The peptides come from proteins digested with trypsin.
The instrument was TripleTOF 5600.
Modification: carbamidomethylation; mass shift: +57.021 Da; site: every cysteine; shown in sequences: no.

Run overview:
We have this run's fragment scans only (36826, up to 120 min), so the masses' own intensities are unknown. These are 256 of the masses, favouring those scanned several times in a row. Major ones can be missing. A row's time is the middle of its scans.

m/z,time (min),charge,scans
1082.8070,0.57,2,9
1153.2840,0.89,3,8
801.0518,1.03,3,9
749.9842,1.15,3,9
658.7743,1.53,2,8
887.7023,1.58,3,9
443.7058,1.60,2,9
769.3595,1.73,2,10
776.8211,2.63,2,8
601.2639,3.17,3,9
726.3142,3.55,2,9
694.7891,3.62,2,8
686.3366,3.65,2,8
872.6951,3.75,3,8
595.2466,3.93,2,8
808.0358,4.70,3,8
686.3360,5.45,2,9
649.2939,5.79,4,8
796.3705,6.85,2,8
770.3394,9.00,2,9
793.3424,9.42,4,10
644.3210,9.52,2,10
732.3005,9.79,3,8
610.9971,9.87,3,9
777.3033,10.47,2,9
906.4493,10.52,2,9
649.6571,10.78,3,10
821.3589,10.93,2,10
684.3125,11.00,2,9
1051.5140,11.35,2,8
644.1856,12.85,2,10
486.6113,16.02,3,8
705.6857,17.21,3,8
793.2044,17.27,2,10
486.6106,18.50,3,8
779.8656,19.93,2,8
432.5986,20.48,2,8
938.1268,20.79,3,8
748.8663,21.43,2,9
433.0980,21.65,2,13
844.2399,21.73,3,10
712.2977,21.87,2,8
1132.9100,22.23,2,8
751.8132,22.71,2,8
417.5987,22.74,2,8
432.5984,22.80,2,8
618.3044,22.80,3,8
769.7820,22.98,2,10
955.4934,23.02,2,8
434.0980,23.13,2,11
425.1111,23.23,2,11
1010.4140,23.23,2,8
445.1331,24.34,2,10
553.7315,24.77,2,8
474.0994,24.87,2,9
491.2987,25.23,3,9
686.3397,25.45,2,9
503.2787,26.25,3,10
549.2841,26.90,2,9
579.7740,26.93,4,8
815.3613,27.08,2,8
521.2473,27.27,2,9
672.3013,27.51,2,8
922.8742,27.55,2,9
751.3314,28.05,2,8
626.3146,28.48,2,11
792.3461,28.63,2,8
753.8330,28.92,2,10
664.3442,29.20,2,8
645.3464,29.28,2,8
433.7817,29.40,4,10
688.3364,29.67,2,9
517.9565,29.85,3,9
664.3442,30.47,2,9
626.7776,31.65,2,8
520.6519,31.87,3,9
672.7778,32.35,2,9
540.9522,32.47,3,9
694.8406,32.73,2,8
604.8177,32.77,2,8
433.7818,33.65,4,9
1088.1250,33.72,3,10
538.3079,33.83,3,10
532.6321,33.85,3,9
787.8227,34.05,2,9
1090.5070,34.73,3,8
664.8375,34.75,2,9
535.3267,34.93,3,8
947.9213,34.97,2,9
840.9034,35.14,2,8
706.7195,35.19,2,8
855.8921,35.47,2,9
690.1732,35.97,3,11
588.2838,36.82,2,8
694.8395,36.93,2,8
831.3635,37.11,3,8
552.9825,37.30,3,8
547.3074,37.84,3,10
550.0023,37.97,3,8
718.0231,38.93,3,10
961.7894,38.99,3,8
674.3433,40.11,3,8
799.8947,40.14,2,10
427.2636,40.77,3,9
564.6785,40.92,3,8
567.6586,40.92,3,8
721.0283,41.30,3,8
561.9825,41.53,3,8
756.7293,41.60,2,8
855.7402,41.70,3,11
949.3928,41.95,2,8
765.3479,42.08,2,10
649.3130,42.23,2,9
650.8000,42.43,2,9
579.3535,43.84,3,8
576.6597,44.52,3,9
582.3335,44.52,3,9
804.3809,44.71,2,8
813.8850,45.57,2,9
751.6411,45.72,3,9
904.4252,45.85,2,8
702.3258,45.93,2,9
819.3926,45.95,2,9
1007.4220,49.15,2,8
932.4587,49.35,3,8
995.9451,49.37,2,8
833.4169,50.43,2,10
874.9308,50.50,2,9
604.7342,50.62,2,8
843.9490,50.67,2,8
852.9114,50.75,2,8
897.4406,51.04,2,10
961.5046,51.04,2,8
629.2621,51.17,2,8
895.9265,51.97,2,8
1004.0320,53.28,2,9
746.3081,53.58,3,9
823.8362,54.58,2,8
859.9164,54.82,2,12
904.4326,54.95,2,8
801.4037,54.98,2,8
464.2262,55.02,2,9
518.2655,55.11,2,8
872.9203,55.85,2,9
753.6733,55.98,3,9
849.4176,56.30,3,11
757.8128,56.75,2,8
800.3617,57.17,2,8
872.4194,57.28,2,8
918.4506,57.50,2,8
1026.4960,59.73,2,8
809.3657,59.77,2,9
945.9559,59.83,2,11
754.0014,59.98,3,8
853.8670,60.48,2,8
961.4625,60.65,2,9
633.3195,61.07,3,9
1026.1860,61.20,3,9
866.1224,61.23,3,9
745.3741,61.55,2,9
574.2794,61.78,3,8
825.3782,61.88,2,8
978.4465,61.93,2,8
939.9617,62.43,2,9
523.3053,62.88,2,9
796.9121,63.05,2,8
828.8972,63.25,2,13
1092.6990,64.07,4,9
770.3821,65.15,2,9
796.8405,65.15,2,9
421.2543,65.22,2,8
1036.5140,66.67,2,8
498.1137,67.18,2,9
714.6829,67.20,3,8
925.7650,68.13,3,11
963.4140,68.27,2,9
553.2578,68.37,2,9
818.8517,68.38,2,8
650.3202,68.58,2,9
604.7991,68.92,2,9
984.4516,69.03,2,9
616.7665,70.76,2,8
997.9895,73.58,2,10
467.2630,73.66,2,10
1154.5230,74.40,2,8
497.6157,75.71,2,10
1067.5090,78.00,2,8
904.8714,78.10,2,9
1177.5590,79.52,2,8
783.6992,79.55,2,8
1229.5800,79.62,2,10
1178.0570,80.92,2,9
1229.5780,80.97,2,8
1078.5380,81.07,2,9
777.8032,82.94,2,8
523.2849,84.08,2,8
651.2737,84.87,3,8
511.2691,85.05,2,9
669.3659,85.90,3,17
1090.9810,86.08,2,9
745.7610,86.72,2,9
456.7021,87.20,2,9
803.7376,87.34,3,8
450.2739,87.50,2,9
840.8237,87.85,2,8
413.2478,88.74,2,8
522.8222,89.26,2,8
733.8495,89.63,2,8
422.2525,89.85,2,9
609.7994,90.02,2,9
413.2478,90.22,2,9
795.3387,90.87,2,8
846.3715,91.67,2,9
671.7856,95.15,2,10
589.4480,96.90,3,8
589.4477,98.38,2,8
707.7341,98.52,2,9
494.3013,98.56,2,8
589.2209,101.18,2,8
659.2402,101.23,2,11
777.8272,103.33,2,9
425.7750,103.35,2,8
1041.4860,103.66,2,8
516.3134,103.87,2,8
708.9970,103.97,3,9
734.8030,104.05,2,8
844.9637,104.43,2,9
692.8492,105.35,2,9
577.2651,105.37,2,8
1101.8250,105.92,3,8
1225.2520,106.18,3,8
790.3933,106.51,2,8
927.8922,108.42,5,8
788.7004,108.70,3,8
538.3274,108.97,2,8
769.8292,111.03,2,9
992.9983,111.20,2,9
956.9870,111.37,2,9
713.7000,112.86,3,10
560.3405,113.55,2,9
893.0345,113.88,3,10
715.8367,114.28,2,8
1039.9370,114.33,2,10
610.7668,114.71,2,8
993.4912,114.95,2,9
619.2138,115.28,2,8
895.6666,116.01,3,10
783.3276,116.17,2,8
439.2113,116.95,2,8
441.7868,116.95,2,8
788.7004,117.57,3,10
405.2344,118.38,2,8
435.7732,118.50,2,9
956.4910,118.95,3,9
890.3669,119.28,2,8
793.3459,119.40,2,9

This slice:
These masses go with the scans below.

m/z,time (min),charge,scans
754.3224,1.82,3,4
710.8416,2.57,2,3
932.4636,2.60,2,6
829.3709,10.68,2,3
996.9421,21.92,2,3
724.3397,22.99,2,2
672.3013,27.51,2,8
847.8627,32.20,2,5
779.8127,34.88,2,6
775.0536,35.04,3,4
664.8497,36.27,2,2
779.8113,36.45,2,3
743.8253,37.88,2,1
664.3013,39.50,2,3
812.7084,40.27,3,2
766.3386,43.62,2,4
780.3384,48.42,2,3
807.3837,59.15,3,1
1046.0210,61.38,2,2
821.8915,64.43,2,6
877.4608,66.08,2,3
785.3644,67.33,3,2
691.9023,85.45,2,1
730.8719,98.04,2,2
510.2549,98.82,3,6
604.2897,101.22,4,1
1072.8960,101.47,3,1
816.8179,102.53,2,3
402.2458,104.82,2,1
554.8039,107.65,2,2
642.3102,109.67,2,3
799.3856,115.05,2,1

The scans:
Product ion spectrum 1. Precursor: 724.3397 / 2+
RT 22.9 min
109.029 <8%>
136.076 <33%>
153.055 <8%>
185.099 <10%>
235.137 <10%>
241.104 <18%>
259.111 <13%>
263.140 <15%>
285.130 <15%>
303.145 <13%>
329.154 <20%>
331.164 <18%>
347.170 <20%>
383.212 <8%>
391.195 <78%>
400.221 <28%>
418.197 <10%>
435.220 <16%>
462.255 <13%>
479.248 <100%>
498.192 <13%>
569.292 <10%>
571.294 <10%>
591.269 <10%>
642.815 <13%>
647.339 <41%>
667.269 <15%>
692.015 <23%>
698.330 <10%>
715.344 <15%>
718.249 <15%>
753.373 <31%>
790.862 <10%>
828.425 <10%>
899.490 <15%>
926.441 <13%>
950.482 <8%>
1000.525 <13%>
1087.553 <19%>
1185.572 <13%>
Candidate: VYSTALDSLPSS[Phospho]K [fair, 70%]; alternatively VYSTALDSLPS[Phospho]SK [speculative, 20%]
The doubt is over which residue is modified.
Explained peaks under the best match:
m/z 498.192: y4
m/z 926.441: y8
m/z 263.140: b2
m/z 950.482: b9
m/z 400.221: y4-H3PO4
m/z 899.490: y9-H3PO4
m/z 1000.525: y10-H3PO4
m/z 1087.553: y11-H3PO4
m/z 715.344: precursor-H2O 2+
m/z 136.076: immonium Y

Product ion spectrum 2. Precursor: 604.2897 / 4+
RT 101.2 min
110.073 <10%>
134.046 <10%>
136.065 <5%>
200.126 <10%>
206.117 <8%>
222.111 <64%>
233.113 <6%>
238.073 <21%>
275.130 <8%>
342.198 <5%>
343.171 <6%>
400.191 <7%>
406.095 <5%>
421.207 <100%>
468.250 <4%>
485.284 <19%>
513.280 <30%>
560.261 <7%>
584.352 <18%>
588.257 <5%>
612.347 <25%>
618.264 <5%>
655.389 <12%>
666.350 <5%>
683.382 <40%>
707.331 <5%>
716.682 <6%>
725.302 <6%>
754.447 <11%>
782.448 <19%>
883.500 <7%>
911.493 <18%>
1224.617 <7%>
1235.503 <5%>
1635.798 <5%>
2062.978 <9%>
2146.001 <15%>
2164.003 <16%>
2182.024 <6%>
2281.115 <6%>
Candidate: RGEGLVAVEPTDHHHADGTTTVD [firm, 99%]
Explained peaks:
m/z 134.046: y1
m/z 233.113: y2
m/z 343.171: b3
m/z 400.191: b4
m/z 513.280: b5
m/z 612.347: b6
m/z 683.382: b7
m/z 342.198: b7 2+
m/z 782.448: b8
m/z 911.493: b9
m/z 1224.617: b12
m/z 1635.798: b15
m/z 2182.024: b21
m/z 2281.115: b22
m/z 666.350: b7-NH3
m/z 2062.978: b20-H2O
m/z 2164.003: b21-H2O
m/z 485.284: a5
m/z 584.352: a6
m/z 655.389: a7
m/z 883.500: a9
m/z 110.073: immonium H

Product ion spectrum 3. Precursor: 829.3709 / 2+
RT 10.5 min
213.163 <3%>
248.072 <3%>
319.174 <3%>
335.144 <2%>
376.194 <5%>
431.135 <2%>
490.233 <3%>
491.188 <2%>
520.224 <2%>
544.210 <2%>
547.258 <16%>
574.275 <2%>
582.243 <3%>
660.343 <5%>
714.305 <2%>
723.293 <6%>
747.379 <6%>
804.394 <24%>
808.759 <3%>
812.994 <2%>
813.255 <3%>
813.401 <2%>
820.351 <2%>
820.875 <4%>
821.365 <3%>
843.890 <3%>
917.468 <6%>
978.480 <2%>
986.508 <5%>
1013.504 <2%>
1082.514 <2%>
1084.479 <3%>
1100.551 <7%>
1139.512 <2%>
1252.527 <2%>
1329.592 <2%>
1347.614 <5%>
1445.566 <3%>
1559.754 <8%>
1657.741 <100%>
Candidate: LVSCNS[Phospho]LGSIGNGGSR [firm, 99%]
Explained peaks:
m/z 319.174: y3
m/z 376.194: y4
m/z 490.233: y5
m/z 547.258: y6
m/z 660.343: y7
m/z 747.379: y8
m/z 804.394: y9
m/z 917.468: y10
m/z 1084.479: y11
m/z 1445.566: y14
m/z 723.293: y14 2+
m/z 213.163: b2
m/z 574.275: b5
m/z 986.508: y11-H3PO4
m/z 1100.551: y12-H3PO4
m/z 1347.614: y14-H3PO4
m/z 813.401: b8-H3PO4
m/z 1013.504: b10-H3PO4
m/z 820.351: precursor-H2O 2+
m/z 820.875: precursor-NH3 2+
m/z 1657.741: precursor
m/z 248.072: int SC

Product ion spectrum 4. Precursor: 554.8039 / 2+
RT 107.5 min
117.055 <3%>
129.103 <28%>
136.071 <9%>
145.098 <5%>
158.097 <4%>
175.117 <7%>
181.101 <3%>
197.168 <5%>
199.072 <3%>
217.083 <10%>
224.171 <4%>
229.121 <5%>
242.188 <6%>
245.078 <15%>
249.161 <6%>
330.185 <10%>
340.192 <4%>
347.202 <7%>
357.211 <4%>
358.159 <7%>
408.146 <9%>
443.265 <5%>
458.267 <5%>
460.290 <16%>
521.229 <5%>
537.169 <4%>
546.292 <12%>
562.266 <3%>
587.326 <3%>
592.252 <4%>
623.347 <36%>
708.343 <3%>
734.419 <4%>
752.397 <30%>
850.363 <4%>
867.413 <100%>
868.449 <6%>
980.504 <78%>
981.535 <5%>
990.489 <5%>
Candidate: KLDEYLATR [firm, 99%]
Explained peaks:
m/z 175.117: y1
m/z 347.202: y3
m/z 460.290: y4
m/z 623.347: y5
m/z 752.397: y6
m/z 867.413: y7
m/z 980.504: y8
m/z 242.188: b2
m/z 357.211: b3
m/z 443.265: y4-NH3
m/z 224.171: b2-H2O
m/z 340.192: b3-NH3
m/z 546.292: precursor-NH3 2+
m/z 245.078: int DE
m/z 358.159: int LDE

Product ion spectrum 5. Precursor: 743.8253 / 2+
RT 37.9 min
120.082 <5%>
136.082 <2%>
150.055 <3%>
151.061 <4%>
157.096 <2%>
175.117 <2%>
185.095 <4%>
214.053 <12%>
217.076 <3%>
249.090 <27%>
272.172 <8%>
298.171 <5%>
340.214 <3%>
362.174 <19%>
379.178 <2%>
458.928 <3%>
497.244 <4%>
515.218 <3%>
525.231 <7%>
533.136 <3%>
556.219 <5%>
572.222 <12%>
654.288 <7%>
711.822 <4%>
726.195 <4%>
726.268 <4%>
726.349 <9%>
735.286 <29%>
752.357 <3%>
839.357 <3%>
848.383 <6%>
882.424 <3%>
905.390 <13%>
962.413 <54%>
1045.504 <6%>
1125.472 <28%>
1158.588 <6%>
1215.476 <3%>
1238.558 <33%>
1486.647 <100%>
Candidate: TM[Oxidation]LYGGIYGY[Phospho]PR [firm, 98%]
Explained peaks:
m/z 175.117: y1
m/z 272.172: y2
m/z 572.222: y4
m/z 735.286: y5
m/z 905.390: y7
m/z 962.413: y8
m/z 1125.472: y9
m/z 1238.558: y10
m/z 249.090: b2
m/z 362.174: b3
m/z 525.231: b4
m/z 752.357: b7
m/z 1215.476: b10
m/z 497.244: a4
m/z 711.822: precursor-CH4SO 2+
m/z 1486.647: precursor

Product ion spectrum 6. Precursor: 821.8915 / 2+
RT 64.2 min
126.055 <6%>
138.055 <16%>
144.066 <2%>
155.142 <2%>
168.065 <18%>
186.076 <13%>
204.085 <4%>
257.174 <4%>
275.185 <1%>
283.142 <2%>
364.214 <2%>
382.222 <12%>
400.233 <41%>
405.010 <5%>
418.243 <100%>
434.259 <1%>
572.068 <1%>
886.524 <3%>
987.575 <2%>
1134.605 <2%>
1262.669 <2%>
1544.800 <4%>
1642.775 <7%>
Candidate: S[Phospho]NVQM[Oxidation]TPELLSSIK [good, 90%]
Explained peaks:
m/z 434.259: y4
m/z 886.524: y8
m/z 987.575: y9
m/z 1134.605: y10
m/z 1262.669: y11
m/z 283.142: b3-H3PO4
m/z 1642.775: precursor

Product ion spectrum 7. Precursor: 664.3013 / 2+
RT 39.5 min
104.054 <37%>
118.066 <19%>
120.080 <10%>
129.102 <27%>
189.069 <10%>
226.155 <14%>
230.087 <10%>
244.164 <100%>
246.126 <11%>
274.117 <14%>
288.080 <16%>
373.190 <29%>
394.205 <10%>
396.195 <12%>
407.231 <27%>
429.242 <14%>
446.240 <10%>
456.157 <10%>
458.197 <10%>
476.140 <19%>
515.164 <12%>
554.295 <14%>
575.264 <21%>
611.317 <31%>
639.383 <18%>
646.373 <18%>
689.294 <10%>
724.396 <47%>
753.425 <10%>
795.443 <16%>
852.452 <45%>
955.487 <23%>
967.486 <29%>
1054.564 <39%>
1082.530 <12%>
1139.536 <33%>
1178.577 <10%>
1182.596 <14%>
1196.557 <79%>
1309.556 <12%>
Candidate: MGGDDGALGFYPK [firm, 99%]
Explained peaks:
m/z 244.164: y2
m/z 407.231: y3
m/z 554.295: y4
m/z 611.317: y5
m/z 724.396: y6
m/z 795.443: y7
m/z 852.452: y8
m/z 967.486: y9
m/z 1082.530: y10
m/z 1139.536: y11
m/z 1196.557: y12
m/z 189.069: b2
m/z 476.140: b5
m/z 129.102: y1-H2O
m/z 226.155: y2-H2O
m/z 515.164: b6-H2O
m/z 288.080: int GDD
m/z 104.054: immonium M
m/z 120.080: immonium F

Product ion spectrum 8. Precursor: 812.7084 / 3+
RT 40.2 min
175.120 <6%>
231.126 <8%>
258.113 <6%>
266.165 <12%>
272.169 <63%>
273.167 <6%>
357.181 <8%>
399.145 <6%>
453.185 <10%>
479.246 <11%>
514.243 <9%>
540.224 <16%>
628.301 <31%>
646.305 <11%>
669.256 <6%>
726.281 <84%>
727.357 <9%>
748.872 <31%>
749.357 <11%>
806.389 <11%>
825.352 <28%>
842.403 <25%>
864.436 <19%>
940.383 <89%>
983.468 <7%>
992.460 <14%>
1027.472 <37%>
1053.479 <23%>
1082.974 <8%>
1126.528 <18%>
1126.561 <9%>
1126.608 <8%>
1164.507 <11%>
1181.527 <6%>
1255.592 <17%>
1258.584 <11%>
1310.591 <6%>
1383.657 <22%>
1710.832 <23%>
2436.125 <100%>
Candidate: KHPDADSLYVEQIDVGEST[Phospho]PR [good, 95%]
Explained peaks:
m/z 175.120: y1
m/z 272.169: y2
m/z 453.185: y3
m/z 540.224: y4
m/z 669.256: y5
m/z 726.281: y6
m/z 825.352: y7
m/z 940.383: y8
m/z 1053.479: y9
m/z 1181.527: y10
m/z 266.165: b2
m/z 864.436: b8
m/z 1027.472: b9
m/z 514.243: b9 2+
m/z 1126.561: b10
m/z 1255.592: b11
m/z 628.301: b11 2+
m/z 1383.657: b12
m/z 748.872: b13 2+
m/z 806.389: b14 2+
m/z 1710.832: b15
m/z 992.460: b18 2+
m/z 1082.974: b19 2+
m/z 842.403: y8-H3PO4
m/z 1164.507: y10-NH3
m/z 646.305: b6-H2O
m/z 983.468: b18-H2O 2+

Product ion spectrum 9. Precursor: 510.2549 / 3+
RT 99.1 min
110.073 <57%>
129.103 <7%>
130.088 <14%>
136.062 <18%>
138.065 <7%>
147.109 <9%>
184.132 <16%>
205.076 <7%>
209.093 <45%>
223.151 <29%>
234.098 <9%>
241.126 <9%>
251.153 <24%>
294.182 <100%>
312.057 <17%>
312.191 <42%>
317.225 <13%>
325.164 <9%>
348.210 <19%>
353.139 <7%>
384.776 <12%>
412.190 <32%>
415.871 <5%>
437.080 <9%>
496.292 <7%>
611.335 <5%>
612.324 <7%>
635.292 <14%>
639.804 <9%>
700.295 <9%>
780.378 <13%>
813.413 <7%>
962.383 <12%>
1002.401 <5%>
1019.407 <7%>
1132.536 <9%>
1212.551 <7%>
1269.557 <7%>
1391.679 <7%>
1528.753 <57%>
Candidate: HLQGDRQDFDGLK [good, 90%]
Explained peaks:
m/z 639.804: y11 2+
m/z 1391.679: y12
m/z 251.153: b2
m/z 1212.551: b10
m/z 1269.557: b11
m/z 635.292: b11 2+
m/z 129.103: y1-H2O
m/z 130.088: y1-NH3
m/z 1132.536: y10-H2O
m/z 223.151: a2
m/z 1528.753: precursor
m/z 110.073: immonium H

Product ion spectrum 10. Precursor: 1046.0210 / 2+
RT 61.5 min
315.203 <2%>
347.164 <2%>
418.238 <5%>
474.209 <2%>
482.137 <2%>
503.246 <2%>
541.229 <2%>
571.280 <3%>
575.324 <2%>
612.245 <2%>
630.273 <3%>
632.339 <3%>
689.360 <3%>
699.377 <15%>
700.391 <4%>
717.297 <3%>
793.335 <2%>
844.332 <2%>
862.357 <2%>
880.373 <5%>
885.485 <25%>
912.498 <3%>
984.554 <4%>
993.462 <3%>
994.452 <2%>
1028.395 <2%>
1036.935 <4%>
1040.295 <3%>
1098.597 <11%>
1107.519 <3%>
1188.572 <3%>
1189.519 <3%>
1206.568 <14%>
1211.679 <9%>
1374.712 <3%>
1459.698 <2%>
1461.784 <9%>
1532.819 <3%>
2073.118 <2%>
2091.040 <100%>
Candidate: LSDDQASYINVPVGGPYKPA [firm, 99%]
Explained peaks:
m/z 315.203: y3
m/z 575.324: y5
m/z 632.339: y6
m/z 689.360: y7
m/z 885.485: y9
m/z 984.554: y10
m/z 1098.597: y11
m/z 1211.679: y12
m/z 1461.784: y14
m/z 1532.819: y15
m/z 630.273: b6
m/z 717.297: b7
m/z 880.373: b8
m/z 993.462: b9
m/z 1206.568: b11
m/z 1459.698: b14
m/z 541.229: b5-H2O
m/z 862.357: b8-H2O
m/z 1188.572: b11-H2O
m/z 1189.519: b11-NH3
m/z 2091.040: precursor

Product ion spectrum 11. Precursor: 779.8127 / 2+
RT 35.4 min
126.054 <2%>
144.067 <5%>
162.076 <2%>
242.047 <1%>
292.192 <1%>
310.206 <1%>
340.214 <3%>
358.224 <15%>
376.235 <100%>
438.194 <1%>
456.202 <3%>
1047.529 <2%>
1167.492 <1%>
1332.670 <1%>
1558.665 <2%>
Candidate: YFNIADNEAEEED [tentative, 55%]; alternatively something unlisted [tentative, 45%]
Explained peaks:
m/z 1167.492: b10

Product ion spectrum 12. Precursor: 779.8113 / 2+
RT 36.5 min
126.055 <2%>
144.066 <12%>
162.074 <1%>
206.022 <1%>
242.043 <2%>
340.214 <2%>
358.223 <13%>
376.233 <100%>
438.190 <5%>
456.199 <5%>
Candidate: YFNIADNEAEEED [speculative, 25%]; alternatively something unlisted [fair, 75%]
Explained peaks: nothing assigned

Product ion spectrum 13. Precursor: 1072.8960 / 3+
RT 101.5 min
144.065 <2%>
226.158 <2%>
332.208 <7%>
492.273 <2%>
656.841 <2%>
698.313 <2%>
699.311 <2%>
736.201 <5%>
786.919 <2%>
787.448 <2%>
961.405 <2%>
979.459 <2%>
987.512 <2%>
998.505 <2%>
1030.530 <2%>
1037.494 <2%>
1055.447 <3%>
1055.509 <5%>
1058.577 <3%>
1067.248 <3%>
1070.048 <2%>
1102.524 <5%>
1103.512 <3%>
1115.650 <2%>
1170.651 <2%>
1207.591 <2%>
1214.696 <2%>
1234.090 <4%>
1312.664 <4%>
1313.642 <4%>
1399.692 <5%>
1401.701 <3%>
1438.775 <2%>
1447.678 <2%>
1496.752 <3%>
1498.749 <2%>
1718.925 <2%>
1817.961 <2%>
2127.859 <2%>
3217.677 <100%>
Candidate: KPPPVTPPTQAIAADSFVSPLPGIHSISS[Phospho]PK [speculative, 35%]; alternatively KPPPVTPPTQAIAADSFVSPLPGIHSIS[Phospho]SPK [speculative, 10%]; alternatively KPPPVTPPTQAIAADSFVSPLPGIHS[Phospho]ISSPK [speculative, 10%]; alternatively something unlisted [tentative, 45%]
The doubt is over which residue is modified.
Explained peaks under the best match:
m/z 698.313: y6
m/z 1102.524: y10
m/z 1312.664: y12
m/z 656.841: y12 2+
m/z 1399.692: y13
m/z 1498.749: y14
m/z 226.158: b2
m/z 1718.925: b17
m/z 1817.961: b18
m/z 1214.696: y12-H3PO4

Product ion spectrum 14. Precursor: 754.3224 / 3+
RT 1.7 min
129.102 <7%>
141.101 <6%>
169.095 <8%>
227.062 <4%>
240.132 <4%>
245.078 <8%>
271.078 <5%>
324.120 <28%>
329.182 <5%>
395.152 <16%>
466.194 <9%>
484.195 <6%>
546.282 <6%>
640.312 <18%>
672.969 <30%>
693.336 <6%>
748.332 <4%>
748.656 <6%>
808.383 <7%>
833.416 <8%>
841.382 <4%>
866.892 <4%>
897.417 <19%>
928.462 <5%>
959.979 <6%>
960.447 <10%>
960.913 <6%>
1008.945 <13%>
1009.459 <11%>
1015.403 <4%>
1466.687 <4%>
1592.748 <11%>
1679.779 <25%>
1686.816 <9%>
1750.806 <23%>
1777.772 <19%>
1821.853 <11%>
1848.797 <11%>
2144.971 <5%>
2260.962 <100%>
Candidate: EDPAASGS[Phospho]GNRELGFM[Oxidation]AEQAK [fair, 75%]; alternatively EDPAAS[Phospho]GSGNRELGFM[Oxidation]AEQAK [speculative, 15%]
The doubt is over which residue is modified.
Explained peaks under the best match:
m/z 546.282: y5
m/z 693.336: y6
m/z 897.417: y8
m/z 1466.687: y13
m/z 1777.772: y16
m/z 1848.797: y17
m/z 1008.945: y19 2+
m/z 672.969: y19 3+
m/z 245.078: b2
m/z 484.195: b5
m/z 129.102: y1-H2O
m/z 329.182: y3-NH3
m/z 833.416: y8-CH4SO
m/z 1592.748: y15-H3PO4
m/z 1679.779: y16-H3PO4
m/z 1750.806: y17-H3PO4
m/z 1821.853: y18-H3PO4
m/z 227.062: b2-H2O
m/z 324.120: b3-H2O
m/z 395.152: b4-H2O
m/z 466.194: b5-H2O
m/z 748.332: precursor-H2O 3+
m/z 748.656: precursor-NH3 3+
m/z 2260.962: precursor
m/z 240.132: int PAA

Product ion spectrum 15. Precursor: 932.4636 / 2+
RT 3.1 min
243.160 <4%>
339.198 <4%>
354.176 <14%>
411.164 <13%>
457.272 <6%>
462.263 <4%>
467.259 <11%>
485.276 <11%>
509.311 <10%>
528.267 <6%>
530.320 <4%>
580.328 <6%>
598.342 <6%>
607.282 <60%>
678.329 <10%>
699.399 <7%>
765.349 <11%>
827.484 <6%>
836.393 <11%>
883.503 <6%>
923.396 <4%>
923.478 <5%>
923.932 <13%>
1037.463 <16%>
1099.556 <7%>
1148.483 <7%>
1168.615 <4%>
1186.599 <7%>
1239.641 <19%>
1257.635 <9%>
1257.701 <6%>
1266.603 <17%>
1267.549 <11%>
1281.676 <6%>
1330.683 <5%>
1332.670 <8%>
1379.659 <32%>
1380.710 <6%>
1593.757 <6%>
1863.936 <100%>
Candidate: AAQTIITQNSASAPVS[Phospho]PK [firm, 99%]
Explained peaks:
m/z 411.164: y3
m/z 607.282: y5
m/z 678.329: y6
m/z 765.349: y7
m/z 836.393: y8
m/z 1037.463: y10
m/z 1379.659: y13
m/z 1593.757: y15
m/z 485.276: b5
m/z 699.399: b7
m/z 1099.556: b11
m/z 1186.599: b12
m/z 1257.635: b13
m/z 509.311: y5-H3PO4
m/z 1148.483: y11-NH3
m/z 1281.676: y13-H3PO4
m/z 354.176: b4-H2O
m/z 467.259: b5-H2O
m/z 923.478: b9-H2O
m/z 1168.615: b12-H2O
m/z 1239.641: b13-H2O
m/z 457.272: a5

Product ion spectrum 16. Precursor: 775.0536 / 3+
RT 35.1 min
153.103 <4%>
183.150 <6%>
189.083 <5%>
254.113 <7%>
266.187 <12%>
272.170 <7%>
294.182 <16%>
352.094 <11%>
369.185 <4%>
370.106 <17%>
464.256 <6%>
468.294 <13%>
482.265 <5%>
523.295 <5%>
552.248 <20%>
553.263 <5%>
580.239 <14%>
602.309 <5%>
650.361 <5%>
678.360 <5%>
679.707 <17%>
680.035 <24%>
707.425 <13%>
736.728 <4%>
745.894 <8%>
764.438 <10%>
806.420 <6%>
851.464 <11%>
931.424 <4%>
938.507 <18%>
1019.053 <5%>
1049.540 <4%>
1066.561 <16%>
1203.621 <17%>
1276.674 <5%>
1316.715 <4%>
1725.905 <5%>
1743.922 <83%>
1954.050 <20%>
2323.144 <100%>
Candidate: STT[Phospho]PIPGVSSLHQSSGPAAPVPR [good, 90%]; alternatively S[Phospho]TTPIPGVSSLHQSSGPAAPVPR [speculative, 5%]
The doubt is over which residue is modified.
Explained peaks under the best match:
m/z 272.170: y2
m/z 468.294: y4
m/z 707.425: y7
m/z 764.438: y8
m/z 851.464: y9
m/z 938.507: y10
m/z 1066.561: y11
m/z 1203.621: y12
m/z 602.309: y12 2+
m/z 1316.715: y13
m/z 745.894: y15 2+
m/z 1743.922: y18
m/z 1954.050: y20
m/z 189.083: b2
m/z 370.106: b3
m/z 580.239: b5
m/z 1049.540: y11-NH3
m/z 1725.905: y18-H2O
m/z 1019.053: y21-H3PO4 2+
m/z 352.094: b3-H2O
m/z 482.265: b5-H3PO4
m/z 2323.144: precursor
m/z 294.182: int PVP

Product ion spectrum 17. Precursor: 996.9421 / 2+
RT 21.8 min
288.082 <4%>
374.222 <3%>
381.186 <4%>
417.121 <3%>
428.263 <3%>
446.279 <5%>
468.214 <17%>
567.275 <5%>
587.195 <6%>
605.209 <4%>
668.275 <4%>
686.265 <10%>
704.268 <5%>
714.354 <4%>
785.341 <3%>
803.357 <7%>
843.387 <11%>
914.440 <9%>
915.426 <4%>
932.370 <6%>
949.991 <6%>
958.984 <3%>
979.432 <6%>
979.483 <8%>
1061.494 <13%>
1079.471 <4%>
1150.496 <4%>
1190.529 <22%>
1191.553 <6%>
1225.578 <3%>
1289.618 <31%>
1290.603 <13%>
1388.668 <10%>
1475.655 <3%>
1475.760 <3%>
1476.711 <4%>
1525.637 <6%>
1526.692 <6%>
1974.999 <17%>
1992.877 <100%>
Candidate: DGDETSVVEFAEFVSSM[Oxidation]K [firm, 99%]
Explained peaks:
m/z 381.186: y3
m/z 468.214: y4
m/z 567.275: y5
m/z 714.354: y6
m/z 843.387: y7
m/z 914.440: y8
m/z 1061.494: y9
m/z 1190.529: y10
m/z 1289.618: y11
m/z 1388.668: y12
m/z 288.082: b3
m/z 417.121: b4
m/z 605.209: b6
m/z 704.268: b7
m/z 803.357: b8
m/z 932.370: b9
m/z 1079.471: b10
m/z 1150.496: b11
m/z 587.195: b6-H2O
m/z 686.265: b7-H2O
m/z 785.341: b8-H2O
m/z 1992.877: precursor

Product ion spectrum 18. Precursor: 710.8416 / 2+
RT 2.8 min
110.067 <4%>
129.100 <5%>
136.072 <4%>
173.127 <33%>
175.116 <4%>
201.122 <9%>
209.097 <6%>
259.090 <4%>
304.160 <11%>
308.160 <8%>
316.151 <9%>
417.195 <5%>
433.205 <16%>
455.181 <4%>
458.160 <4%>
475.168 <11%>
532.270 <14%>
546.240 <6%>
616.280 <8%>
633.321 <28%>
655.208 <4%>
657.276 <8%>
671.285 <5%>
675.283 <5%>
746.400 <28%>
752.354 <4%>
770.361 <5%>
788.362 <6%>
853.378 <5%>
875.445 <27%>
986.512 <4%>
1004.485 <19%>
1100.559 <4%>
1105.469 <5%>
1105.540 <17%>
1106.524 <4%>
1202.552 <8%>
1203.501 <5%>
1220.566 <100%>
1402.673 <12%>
Candidate: TVDTEELTVEER [firm, 99%]
Explained peaks:
m/z 175.116: y1
m/z 304.160: y2
m/z 433.205: y3
m/z 532.270: y4
m/z 633.321: y5
m/z 746.400: y6
m/z 875.445: y7
m/z 1004.485: y8
m/z 1105.540: y9
m/z 1220.566: y10
m/z 201.122: b2
m/z 316.151: b3
m/z 417.195: b4
m/z 546.240: b5
m/z 675.283: b6
m/z 788.362: b7
m/z 1202.552: y10-H2O
m/z 657.276: b6-H2O
m/z 770.361: b7-H2O
m/z 173.127: a2
m/z 259.090: int EE
m/z 475.168: int DTEE

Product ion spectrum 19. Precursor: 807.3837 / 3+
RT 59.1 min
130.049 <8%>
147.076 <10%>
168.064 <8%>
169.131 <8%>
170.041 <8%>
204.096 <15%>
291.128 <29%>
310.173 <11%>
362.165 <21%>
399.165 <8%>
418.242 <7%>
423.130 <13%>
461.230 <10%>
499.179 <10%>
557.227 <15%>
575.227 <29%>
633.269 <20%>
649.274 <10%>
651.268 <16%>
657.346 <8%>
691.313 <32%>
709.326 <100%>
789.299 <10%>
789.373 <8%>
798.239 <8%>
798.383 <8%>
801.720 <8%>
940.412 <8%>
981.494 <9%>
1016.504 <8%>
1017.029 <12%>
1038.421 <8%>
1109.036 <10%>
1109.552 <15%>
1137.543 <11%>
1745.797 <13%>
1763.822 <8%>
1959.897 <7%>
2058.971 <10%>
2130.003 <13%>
Candidate: SGS[Phospho]GGAAWQRPGVLNSSAPVVASGQ [tentative, 40%]; alternatively S[Phospho]GSGGAAWQRPGVLNSSAPVVASGQ [tentative, 40%]; alternatively SGSGGAAWQRPGVLNS[Phospho]SAPVVASGQ [speculative, 5%]; alternatively SGSGGAAWQRPGVLNSS[Phospho]APVVASGQ [speculative, 5%]
The doubt is over which residue is modified.
Explained peaks under the best match:
m/z 147.076: y1
m/z 204.096: y2
m/z 291.128: y3
m/z 362.165: y4
m/z 461.230: y5
m/z 657.346: y7
m/z 1016.504: y11
m/z 1038.421: b10
m/z 1959.897: b20
m/z 2058.971: b21
m/z 2130.003: b22
m/z 1109.036: b23 2+
m/z 1137.543: b24 2+
m/z 130.049: y1-NH3
m/z 399.165: b6-H3PO4
m/z 1745.797: b18-H2O
m/z 801.720: precursor-NH3 3+

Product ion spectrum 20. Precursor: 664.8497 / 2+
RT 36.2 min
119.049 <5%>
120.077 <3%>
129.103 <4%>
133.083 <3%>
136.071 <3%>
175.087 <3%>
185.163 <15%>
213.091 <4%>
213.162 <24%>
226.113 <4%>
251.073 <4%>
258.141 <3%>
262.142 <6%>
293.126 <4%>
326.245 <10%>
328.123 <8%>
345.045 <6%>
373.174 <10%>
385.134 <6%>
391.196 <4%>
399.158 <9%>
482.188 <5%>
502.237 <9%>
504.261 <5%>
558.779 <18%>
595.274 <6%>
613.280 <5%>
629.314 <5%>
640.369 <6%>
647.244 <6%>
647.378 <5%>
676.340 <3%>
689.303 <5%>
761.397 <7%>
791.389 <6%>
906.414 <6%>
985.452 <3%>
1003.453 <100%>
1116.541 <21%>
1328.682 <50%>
Candidate: LVLPDDATIEDK [firm, 99%]
Explained peaks:
m/z 262.142: y2
m/z 504.261: y4
m/z 676.340: y6
m/z 791.389: y7
m/z 906.414: y8
m/z 1003.453: y9
m/z 502.237: y9 2+
m/z 1116.541: y10
m/z 558.779: y10 2+
m/z 213.162: b2
m/z 326.245: b3
m/z 129.103: y1-H2O
m/z 373.174: y3-H2O
m/z 985.452: y9-H2O
m/z 185.163: a2
m/z 213.091: int PD

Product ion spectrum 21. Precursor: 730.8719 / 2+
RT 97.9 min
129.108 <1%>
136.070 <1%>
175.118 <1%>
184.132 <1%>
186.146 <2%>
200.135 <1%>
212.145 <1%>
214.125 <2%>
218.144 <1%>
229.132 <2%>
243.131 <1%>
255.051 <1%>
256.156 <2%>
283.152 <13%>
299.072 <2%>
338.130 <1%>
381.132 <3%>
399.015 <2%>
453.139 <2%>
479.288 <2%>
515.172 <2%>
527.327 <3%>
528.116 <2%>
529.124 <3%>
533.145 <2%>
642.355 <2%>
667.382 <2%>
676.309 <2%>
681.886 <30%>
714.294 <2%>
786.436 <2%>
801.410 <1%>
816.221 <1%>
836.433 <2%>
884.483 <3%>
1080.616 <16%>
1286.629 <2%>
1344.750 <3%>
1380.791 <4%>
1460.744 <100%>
Candidate: RGS[Phospho]PVVNGSPIAAR [good, 90%]
Explained peaks:
m/z 175.118: y1
m/z 527.327: y5
m/z 884.483: y9
m/z 1080.616: y11
m/z 381.132: b3
m/z 676.309: b6
m/z 1286.629: b13
m/z 229.132: y2-NH3
m/z 283.152: b3-H3PO4
m/z 836.433: b9-H3PO4
m/z 681.886: precursor-H3PO4 2+

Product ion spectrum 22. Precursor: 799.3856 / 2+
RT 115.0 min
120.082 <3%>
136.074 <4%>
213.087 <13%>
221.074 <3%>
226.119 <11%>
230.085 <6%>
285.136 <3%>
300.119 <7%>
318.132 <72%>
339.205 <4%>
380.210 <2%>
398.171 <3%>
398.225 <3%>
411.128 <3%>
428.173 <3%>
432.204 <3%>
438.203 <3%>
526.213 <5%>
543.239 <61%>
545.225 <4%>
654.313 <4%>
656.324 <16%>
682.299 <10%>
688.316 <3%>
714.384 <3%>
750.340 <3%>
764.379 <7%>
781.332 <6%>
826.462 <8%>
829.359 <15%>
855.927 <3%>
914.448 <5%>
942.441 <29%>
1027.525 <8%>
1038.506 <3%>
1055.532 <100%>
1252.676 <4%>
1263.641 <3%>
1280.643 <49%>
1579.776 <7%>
Candidate: DNPAFHFLLPQPDS [firm, 98%]
Explained peaks:
m/z 221.074: y2
m/z 318.132: y3
m/z 543.239: y5
m/z 656.324: y6
m/z 398.171: b4
m/z 545.225: b5
m/z 682.299: b6
m/z 829.359: b7
m/z 942.441: b8
m/z 1055.532: b9
m/z 1280.643: b11
m/z 300.119: y3-H2O
m/z 428.173: y4-H2O
m/z 526.213: y5-NH3
m/z 1038.506: b9-NH3
m/z 914.448: a8
m/z 213.087: int PD
m/z 226.119: int PQ
m/z 285.136: int FH
m/z 339.205: int LPQ
m/z 432.204: int FHF
m/z 120.082: immonium F

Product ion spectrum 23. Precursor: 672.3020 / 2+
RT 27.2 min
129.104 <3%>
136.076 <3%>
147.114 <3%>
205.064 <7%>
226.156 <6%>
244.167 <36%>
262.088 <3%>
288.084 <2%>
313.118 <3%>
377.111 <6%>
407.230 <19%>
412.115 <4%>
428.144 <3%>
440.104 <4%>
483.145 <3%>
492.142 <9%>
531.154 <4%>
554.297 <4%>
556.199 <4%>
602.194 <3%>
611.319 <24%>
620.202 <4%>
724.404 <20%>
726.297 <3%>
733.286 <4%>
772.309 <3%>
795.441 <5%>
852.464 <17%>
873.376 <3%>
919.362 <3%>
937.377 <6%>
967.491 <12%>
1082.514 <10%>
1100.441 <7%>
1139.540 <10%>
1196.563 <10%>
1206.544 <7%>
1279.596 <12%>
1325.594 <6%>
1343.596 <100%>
Against scan 7, this peptide measures about 16.00 Da heavier. Shared peaks include that scan's y5, y6, y7, y8, y9, y10, y11 and y12. Shifted by that mass: scan 7's b2 to 205.064, b5 to 492.142.
Candidate: M[Oxidation]GGDDGALGFYPK [firm, 99%]
Explained peaks:
m/z 147.114: y1
m/z 244.167: y2
m/z 407.230: y3
m/z 554.297: y4
m/z 611.319: y5
m/z 724.404: y6
m/z 795.441: y7
m/z 852.464: y8
m/z 967.491: y9
m/z 1082.514: y10
m/z 1139.540: y11
m/z 1196.563: y12
m/z 205.064: b2
m/z 262.088: b3
m/z 377.111: b4
m/z 492.142: b5
m/z 620.202: b7
m/z 733.286: b8
m/z 937.377: b10
m/z 1100.441: b11
m/z 129.104: y1-H2O
m/z 226.156: y2-H2O
m/z 428.144: b5-CH4SO
m/z 531.154: b6-H2O
m/z 556.199: b7-CH4SO
m/z 602.194: b7-H2O
m/z 873.376: b10-CH4SO
m/z 919.362: b10-H2O
m/z 1343.596: precursor
m/z 288.084: int GDD
m/z 136.076: immonium Y

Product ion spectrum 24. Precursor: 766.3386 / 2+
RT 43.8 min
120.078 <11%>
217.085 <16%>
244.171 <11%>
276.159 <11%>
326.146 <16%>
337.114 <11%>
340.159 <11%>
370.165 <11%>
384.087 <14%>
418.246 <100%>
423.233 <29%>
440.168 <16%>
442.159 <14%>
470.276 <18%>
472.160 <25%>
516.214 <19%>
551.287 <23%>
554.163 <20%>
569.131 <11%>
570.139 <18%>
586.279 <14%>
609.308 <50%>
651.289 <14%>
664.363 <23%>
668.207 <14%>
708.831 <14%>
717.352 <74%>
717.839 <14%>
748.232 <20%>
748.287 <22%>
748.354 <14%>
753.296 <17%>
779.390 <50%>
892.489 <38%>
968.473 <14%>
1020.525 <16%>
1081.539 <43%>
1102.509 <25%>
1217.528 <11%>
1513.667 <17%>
Candidate: SES[Phospho]QQLDLQFEK [good, 95%]
Explained peaks:
m/z 276.159: y2
m/z 423.233: y3
m/z 551.287: y4
m/z 664.363: y5
m/z 779.390: y6
m/z 892.489: y7
m/z 1020.525: y8
m/z 217.085: b2
m/z 384.087: b3
m/z 753.296: b6
m/z 609.308: y10-H3PO4 2+
m/z 717.352: precursor-H3PO4 2+
m/z 120.078: immonium F

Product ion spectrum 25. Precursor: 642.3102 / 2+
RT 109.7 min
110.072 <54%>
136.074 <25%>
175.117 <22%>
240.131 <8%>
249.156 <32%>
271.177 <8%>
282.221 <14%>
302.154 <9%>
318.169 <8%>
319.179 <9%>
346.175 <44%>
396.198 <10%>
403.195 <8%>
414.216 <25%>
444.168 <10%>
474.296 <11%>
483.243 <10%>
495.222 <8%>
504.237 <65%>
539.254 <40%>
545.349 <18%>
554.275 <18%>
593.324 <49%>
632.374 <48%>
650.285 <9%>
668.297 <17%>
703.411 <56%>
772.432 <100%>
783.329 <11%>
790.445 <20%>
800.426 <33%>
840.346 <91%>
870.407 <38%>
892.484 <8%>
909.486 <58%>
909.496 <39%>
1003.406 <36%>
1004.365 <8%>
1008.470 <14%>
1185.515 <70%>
Candidate: YIHS[Phospho]ASASVLR [firm, 99%]
Explained peaks:
m/z 175.117: y1
m/z 474.296: y4
m/z 545.349: y5
m/z 632.374: y6
m/z 703.411: y7
m/z 870.407: y8
m/z 504.237: y9 2+
m/z 414.216: b3
m/z 271.177: y2-NH3
m/z 772.432: y8-H3PO4
m/z 909.486: y9-H3PO4
m/z 396.198: b3-H2O
m/z 483.243: b4-H3PO4
m/z 554.275: b5-H3PO4
m/z 249.156: a2
m/z 593.324: precursor-H3PO4 2+
m/z 110.072: immonium H
m/z 136.074: immonium Y

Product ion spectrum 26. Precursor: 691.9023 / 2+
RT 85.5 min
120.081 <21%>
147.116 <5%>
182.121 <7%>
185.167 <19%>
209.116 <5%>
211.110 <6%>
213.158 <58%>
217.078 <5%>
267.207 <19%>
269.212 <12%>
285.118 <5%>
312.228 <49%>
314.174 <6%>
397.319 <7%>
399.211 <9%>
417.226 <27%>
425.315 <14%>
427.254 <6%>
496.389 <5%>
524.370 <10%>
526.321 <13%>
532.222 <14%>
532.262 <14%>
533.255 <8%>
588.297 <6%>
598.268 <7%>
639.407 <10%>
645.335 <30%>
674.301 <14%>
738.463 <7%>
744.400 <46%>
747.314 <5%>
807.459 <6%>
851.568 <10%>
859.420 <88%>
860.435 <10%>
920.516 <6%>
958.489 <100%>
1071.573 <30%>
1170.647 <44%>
Candidate: LVVIVDVIDQNR [firm, 99%]
Explained peaks:
m/z 417.226: y3
m/z 645.335: y5
m/z 744.400: y6
m/z 859.420: y7
m/z 958.489: y8
m/z 1071.573: y9
m/z 1170.647: y10
m/z 213.158: b2
m/z 312.228: b3
m/z 425.315: b4
m/z 639.407: b6
m/z 738.463: b7
m/z 851.568: b8
m/z 399.211: y3-H2O
m/z 185.167: a2
m/z 397.319: a4
m/z 427.254: int VIVD

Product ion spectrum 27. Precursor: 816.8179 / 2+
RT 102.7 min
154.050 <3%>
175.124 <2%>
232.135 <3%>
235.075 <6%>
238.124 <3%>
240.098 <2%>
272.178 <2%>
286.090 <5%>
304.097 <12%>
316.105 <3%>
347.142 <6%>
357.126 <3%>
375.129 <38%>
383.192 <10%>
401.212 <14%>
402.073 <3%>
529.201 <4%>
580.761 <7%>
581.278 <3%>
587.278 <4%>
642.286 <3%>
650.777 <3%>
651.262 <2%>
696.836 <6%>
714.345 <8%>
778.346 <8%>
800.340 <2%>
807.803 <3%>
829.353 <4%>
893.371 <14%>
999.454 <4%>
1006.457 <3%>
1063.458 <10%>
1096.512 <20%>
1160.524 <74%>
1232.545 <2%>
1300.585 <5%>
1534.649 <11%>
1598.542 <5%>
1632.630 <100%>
Candidate: SM[Oxidation]S[Phospho]APGLDTM[Oxidation]EPER [firm, 98%]
Explained peaks:
m/z 401.212: y3
m/z 778.346: y6
m/z 893.371: y7
m/z 1006.457: y8
m/z 1063.458: y9
m/z 1160.524: y10
m/z 580.761: y10 2+
m/z 235.075: b2
m/z 402.073: b3
m/z 714.345: y6-CH4SO
m/z 1300.585: y12-H3PO4
m/z 304.097: b3-H3PO4
m/z 375.129: b4-H3PO4
m/z 529.201: b6-H3PO4
m/z 642.286: b7-H3PO4
m/z 807.803: precursor-H2O 2+
m/z 1632.630: precursor
m/z 383.192: int PGLD

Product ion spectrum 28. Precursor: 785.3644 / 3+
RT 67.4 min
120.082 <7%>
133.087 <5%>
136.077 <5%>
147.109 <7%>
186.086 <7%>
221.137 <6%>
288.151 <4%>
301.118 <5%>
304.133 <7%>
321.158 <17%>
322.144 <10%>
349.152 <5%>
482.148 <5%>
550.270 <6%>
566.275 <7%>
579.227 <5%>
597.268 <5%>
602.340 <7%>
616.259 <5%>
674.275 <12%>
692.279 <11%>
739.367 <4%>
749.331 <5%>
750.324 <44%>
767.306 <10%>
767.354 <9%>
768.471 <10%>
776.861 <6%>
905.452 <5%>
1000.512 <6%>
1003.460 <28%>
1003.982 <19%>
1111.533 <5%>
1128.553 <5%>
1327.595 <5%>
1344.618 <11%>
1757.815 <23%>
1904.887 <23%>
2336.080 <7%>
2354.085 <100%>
Candidate: GAGYTFGQDISEQFNHNNNLK [good, 90%]
Explained peaks:
m/z 1000.512: y8
m/z 1128.553: y9
m/z 1344.618: y11
m/z 1757.815: y15
m/z 1904.887: y16
m/z 1003.460: y17 2+
m/z 186.086: b3
m/z 349.152: b4
m/z 597.268: b6
m/z 1111.533: y9-NH3
m/z 1327.595: y11-NH3
m/z 321.158: a4
m/z 2354.085: precursor
m/z 120.082: immonium F
m/z 136.077: immonium Y

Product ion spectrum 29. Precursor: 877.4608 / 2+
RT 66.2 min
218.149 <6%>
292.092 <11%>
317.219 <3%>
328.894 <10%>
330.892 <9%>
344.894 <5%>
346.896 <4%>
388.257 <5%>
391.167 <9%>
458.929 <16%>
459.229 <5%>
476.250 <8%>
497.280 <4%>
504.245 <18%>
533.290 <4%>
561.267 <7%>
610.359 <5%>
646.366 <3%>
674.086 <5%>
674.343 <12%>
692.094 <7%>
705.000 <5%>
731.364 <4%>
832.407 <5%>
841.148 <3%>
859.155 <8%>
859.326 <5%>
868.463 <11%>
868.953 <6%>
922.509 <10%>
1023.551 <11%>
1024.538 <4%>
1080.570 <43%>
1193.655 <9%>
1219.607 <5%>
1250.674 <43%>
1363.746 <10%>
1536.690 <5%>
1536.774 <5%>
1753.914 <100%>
Candidate: SGM[Oxidation]VLGLGTGSTAAFAVAK [firm, 99%]
Explained peaks:
m/z 218.149: y2
m/z 317.219: y3
m/z 388.257: y4
m/z 922.509: y10
m/z 1023.551: y11
m/z 1080.570: y12
m/z 1193.655: y13
m/z 1250.674: y14
m/z 1363.746: y15
m/z 292.092: b3
m/z 391.167: b4
m/z 504.245: b5
m/z 561.267: b6
m/z 674.343: b7
m/z 731.364: b8
m/z 832.407: b9
m/z 1219.607: b14
m/z 1536.774: b17
m/z 610.359: b7-CH4SO
m/z 476.250: a5
m/z 868.463: precursor-H2O 2+
m/z 868.953: precursor-NH3 2+
m/z 1753.914: precursor

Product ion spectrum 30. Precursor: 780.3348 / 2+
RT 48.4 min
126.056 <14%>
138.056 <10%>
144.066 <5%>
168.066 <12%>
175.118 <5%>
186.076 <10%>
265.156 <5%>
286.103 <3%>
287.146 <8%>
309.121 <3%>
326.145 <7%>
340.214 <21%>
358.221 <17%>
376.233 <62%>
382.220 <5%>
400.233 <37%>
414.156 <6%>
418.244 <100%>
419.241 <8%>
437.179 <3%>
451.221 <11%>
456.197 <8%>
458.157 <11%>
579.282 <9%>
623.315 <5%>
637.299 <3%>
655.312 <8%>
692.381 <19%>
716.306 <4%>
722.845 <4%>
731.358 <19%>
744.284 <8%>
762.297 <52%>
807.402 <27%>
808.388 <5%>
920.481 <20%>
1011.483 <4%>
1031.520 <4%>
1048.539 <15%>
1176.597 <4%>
Candidate: SES[Phospho]QQLDLQFER [tentative, 50%]; alternatively S[Phospho]ESQQLDLQFER [tentative, 40%]
The doubt is over which residue is modified.
Explained peaks under the best match:
m/z 175.118: y1
m/z 451.221: y3
m/z 579.282: y4
m/z 692.381: y5
m/z 807.402: y6
m/z 920.481: y7
m/z 1048.539: y8
m/z 1176.597: y9
m/z 1031.520: y8-NH3
m/z 623.315: y10-H3PO4 2+
m/z 286.103: b3-H3PO4
m/z 414.156: b4-H3PO4
m/z 655.312: b6-H3PO4
m/z 1011.483: b9-H3PO4
m/z 731.358: precursor-H3PO4 2+

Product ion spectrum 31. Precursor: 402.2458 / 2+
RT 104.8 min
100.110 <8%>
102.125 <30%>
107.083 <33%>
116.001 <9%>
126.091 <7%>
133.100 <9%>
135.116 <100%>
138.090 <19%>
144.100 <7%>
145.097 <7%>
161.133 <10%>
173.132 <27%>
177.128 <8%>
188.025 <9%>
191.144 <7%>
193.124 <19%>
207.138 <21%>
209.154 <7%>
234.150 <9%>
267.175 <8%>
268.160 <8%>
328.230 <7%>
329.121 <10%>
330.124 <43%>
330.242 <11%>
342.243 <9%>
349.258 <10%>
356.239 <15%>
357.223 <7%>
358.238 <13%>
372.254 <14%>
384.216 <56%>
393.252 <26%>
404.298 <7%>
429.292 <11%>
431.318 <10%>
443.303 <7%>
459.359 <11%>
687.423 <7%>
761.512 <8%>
Candidate: no reliable match

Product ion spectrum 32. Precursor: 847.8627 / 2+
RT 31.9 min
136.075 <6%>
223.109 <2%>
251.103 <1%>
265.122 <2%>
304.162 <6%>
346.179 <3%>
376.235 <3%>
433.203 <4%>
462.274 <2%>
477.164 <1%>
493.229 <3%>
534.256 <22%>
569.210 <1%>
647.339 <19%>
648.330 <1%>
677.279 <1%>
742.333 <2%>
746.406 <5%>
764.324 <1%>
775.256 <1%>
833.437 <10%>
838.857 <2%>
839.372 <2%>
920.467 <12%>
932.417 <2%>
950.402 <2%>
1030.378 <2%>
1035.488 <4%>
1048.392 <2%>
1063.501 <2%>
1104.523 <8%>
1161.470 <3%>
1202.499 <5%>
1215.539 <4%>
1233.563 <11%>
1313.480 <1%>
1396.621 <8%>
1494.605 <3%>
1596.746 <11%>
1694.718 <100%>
Candidate: LSYES[Phospho]DSSVITEER [firm, 99%]
Explained peaks:
m/z 304.162: y2
m/z 433.203: y3
m/z 534.256: y4
m/z 647.339: y5
m/z 746.406: y6
m/z 833.437: y7
m/z 920.467: y8
m/z 1035.488: y9
m/z 1202.499: y10
m/z 1494.605: y12
m/z 493.229: b4
m/z 775.256: b6
m/z 1048.392: b9
m/z 1161.470: b10
m/z 1104.523: y10-H3PO4
m/z 1233.563: y11-H3PO4
m/z 1396.621: y12-H3PO4
m/z 742.333: y13-H3PO4 2+
m/z 346.179: b3-H2O
m/z 677.279: b6-H3PO4
m/z 950.402: b9-H3PO4
m/z 1030.378: b9-H2O
m/z 1063.501: b10-H3PO4
m/z 838.857: precursor-H2O 2+
m/z 1694.718: precursor
m/z 223.109: int SY-CO
m/z 251.103: int SY
m/z 136.075: immonium Y

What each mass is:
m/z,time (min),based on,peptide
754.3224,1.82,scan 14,EDPAASGS[Phospho]GNRELGFM[Oxidation]AEQAK (site uncertain)
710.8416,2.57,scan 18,TVDTEELTVEER
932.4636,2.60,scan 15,AAQTIITQNSASAPVS[Phospho]PK
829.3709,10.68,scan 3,LVSCNS[Phospho]LGSIGNGGSR
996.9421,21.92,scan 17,DGDETSVVEFAEFVSSM[Oxidation]K
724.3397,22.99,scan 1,VYSTALDSLPSS[Phospho]K (site uncertain)
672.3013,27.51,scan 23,M[Oxidation]GGDDGALGFYPK
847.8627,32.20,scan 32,LSYES[Phospho]DSSVITEER
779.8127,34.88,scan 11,YFNIADNEAEEED (uncertain)
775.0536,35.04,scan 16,STT[Phospho]PIPGVSSLHQSSGPAAPVPR (site uncertain)
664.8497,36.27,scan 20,LVLPDDATIEDK
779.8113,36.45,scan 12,YFNIADNEAEEED (only a guess)
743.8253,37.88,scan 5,TM[Oxidation]LYGGIYGY[Phospho]PR
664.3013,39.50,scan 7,MGGDDGALGFYPK
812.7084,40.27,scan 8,KHPDADSLYVEQIDVGEST[Phospho]PR
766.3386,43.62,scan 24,SES[Phospho]QQLDLQFEK
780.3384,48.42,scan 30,SES[Phospho]QQLDLQFER (site uncertain)
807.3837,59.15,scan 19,SGS[Phospho]GGAAWQRPGVLNSSAPVVASGQ (site uncertain)
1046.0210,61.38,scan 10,LSDDQASYINVPVGGPYKPA
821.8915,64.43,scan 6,S[Phospho]NVQM[Oxidation]TPELLSSIK
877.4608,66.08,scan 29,SGM[Oxidation]VLGLGTGSTAAFAVAK
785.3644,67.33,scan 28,GAGYTFGQDISEQFNHNNNLK
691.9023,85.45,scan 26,LVVIVDVIDQNR
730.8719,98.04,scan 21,RGS[Phospho]PVVNGSPIAAR
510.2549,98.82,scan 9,HLQGDRQDFDGLK
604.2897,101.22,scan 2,RGEGLVAVEPTDHHHADGTTTVD
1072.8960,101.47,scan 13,KPPPVTPPTQAIAADSFVSPLPGIHSISS[Phospho]PK (only a guess)
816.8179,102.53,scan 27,SM[Oxidation]S[Phospho]APGLDTM[Oxidation]EPER
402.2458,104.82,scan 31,unlabelled
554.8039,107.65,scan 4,KLDEYLATR
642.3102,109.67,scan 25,YIHS[Phospho]ASASVLR
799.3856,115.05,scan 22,DNPAFHFLLPQPDS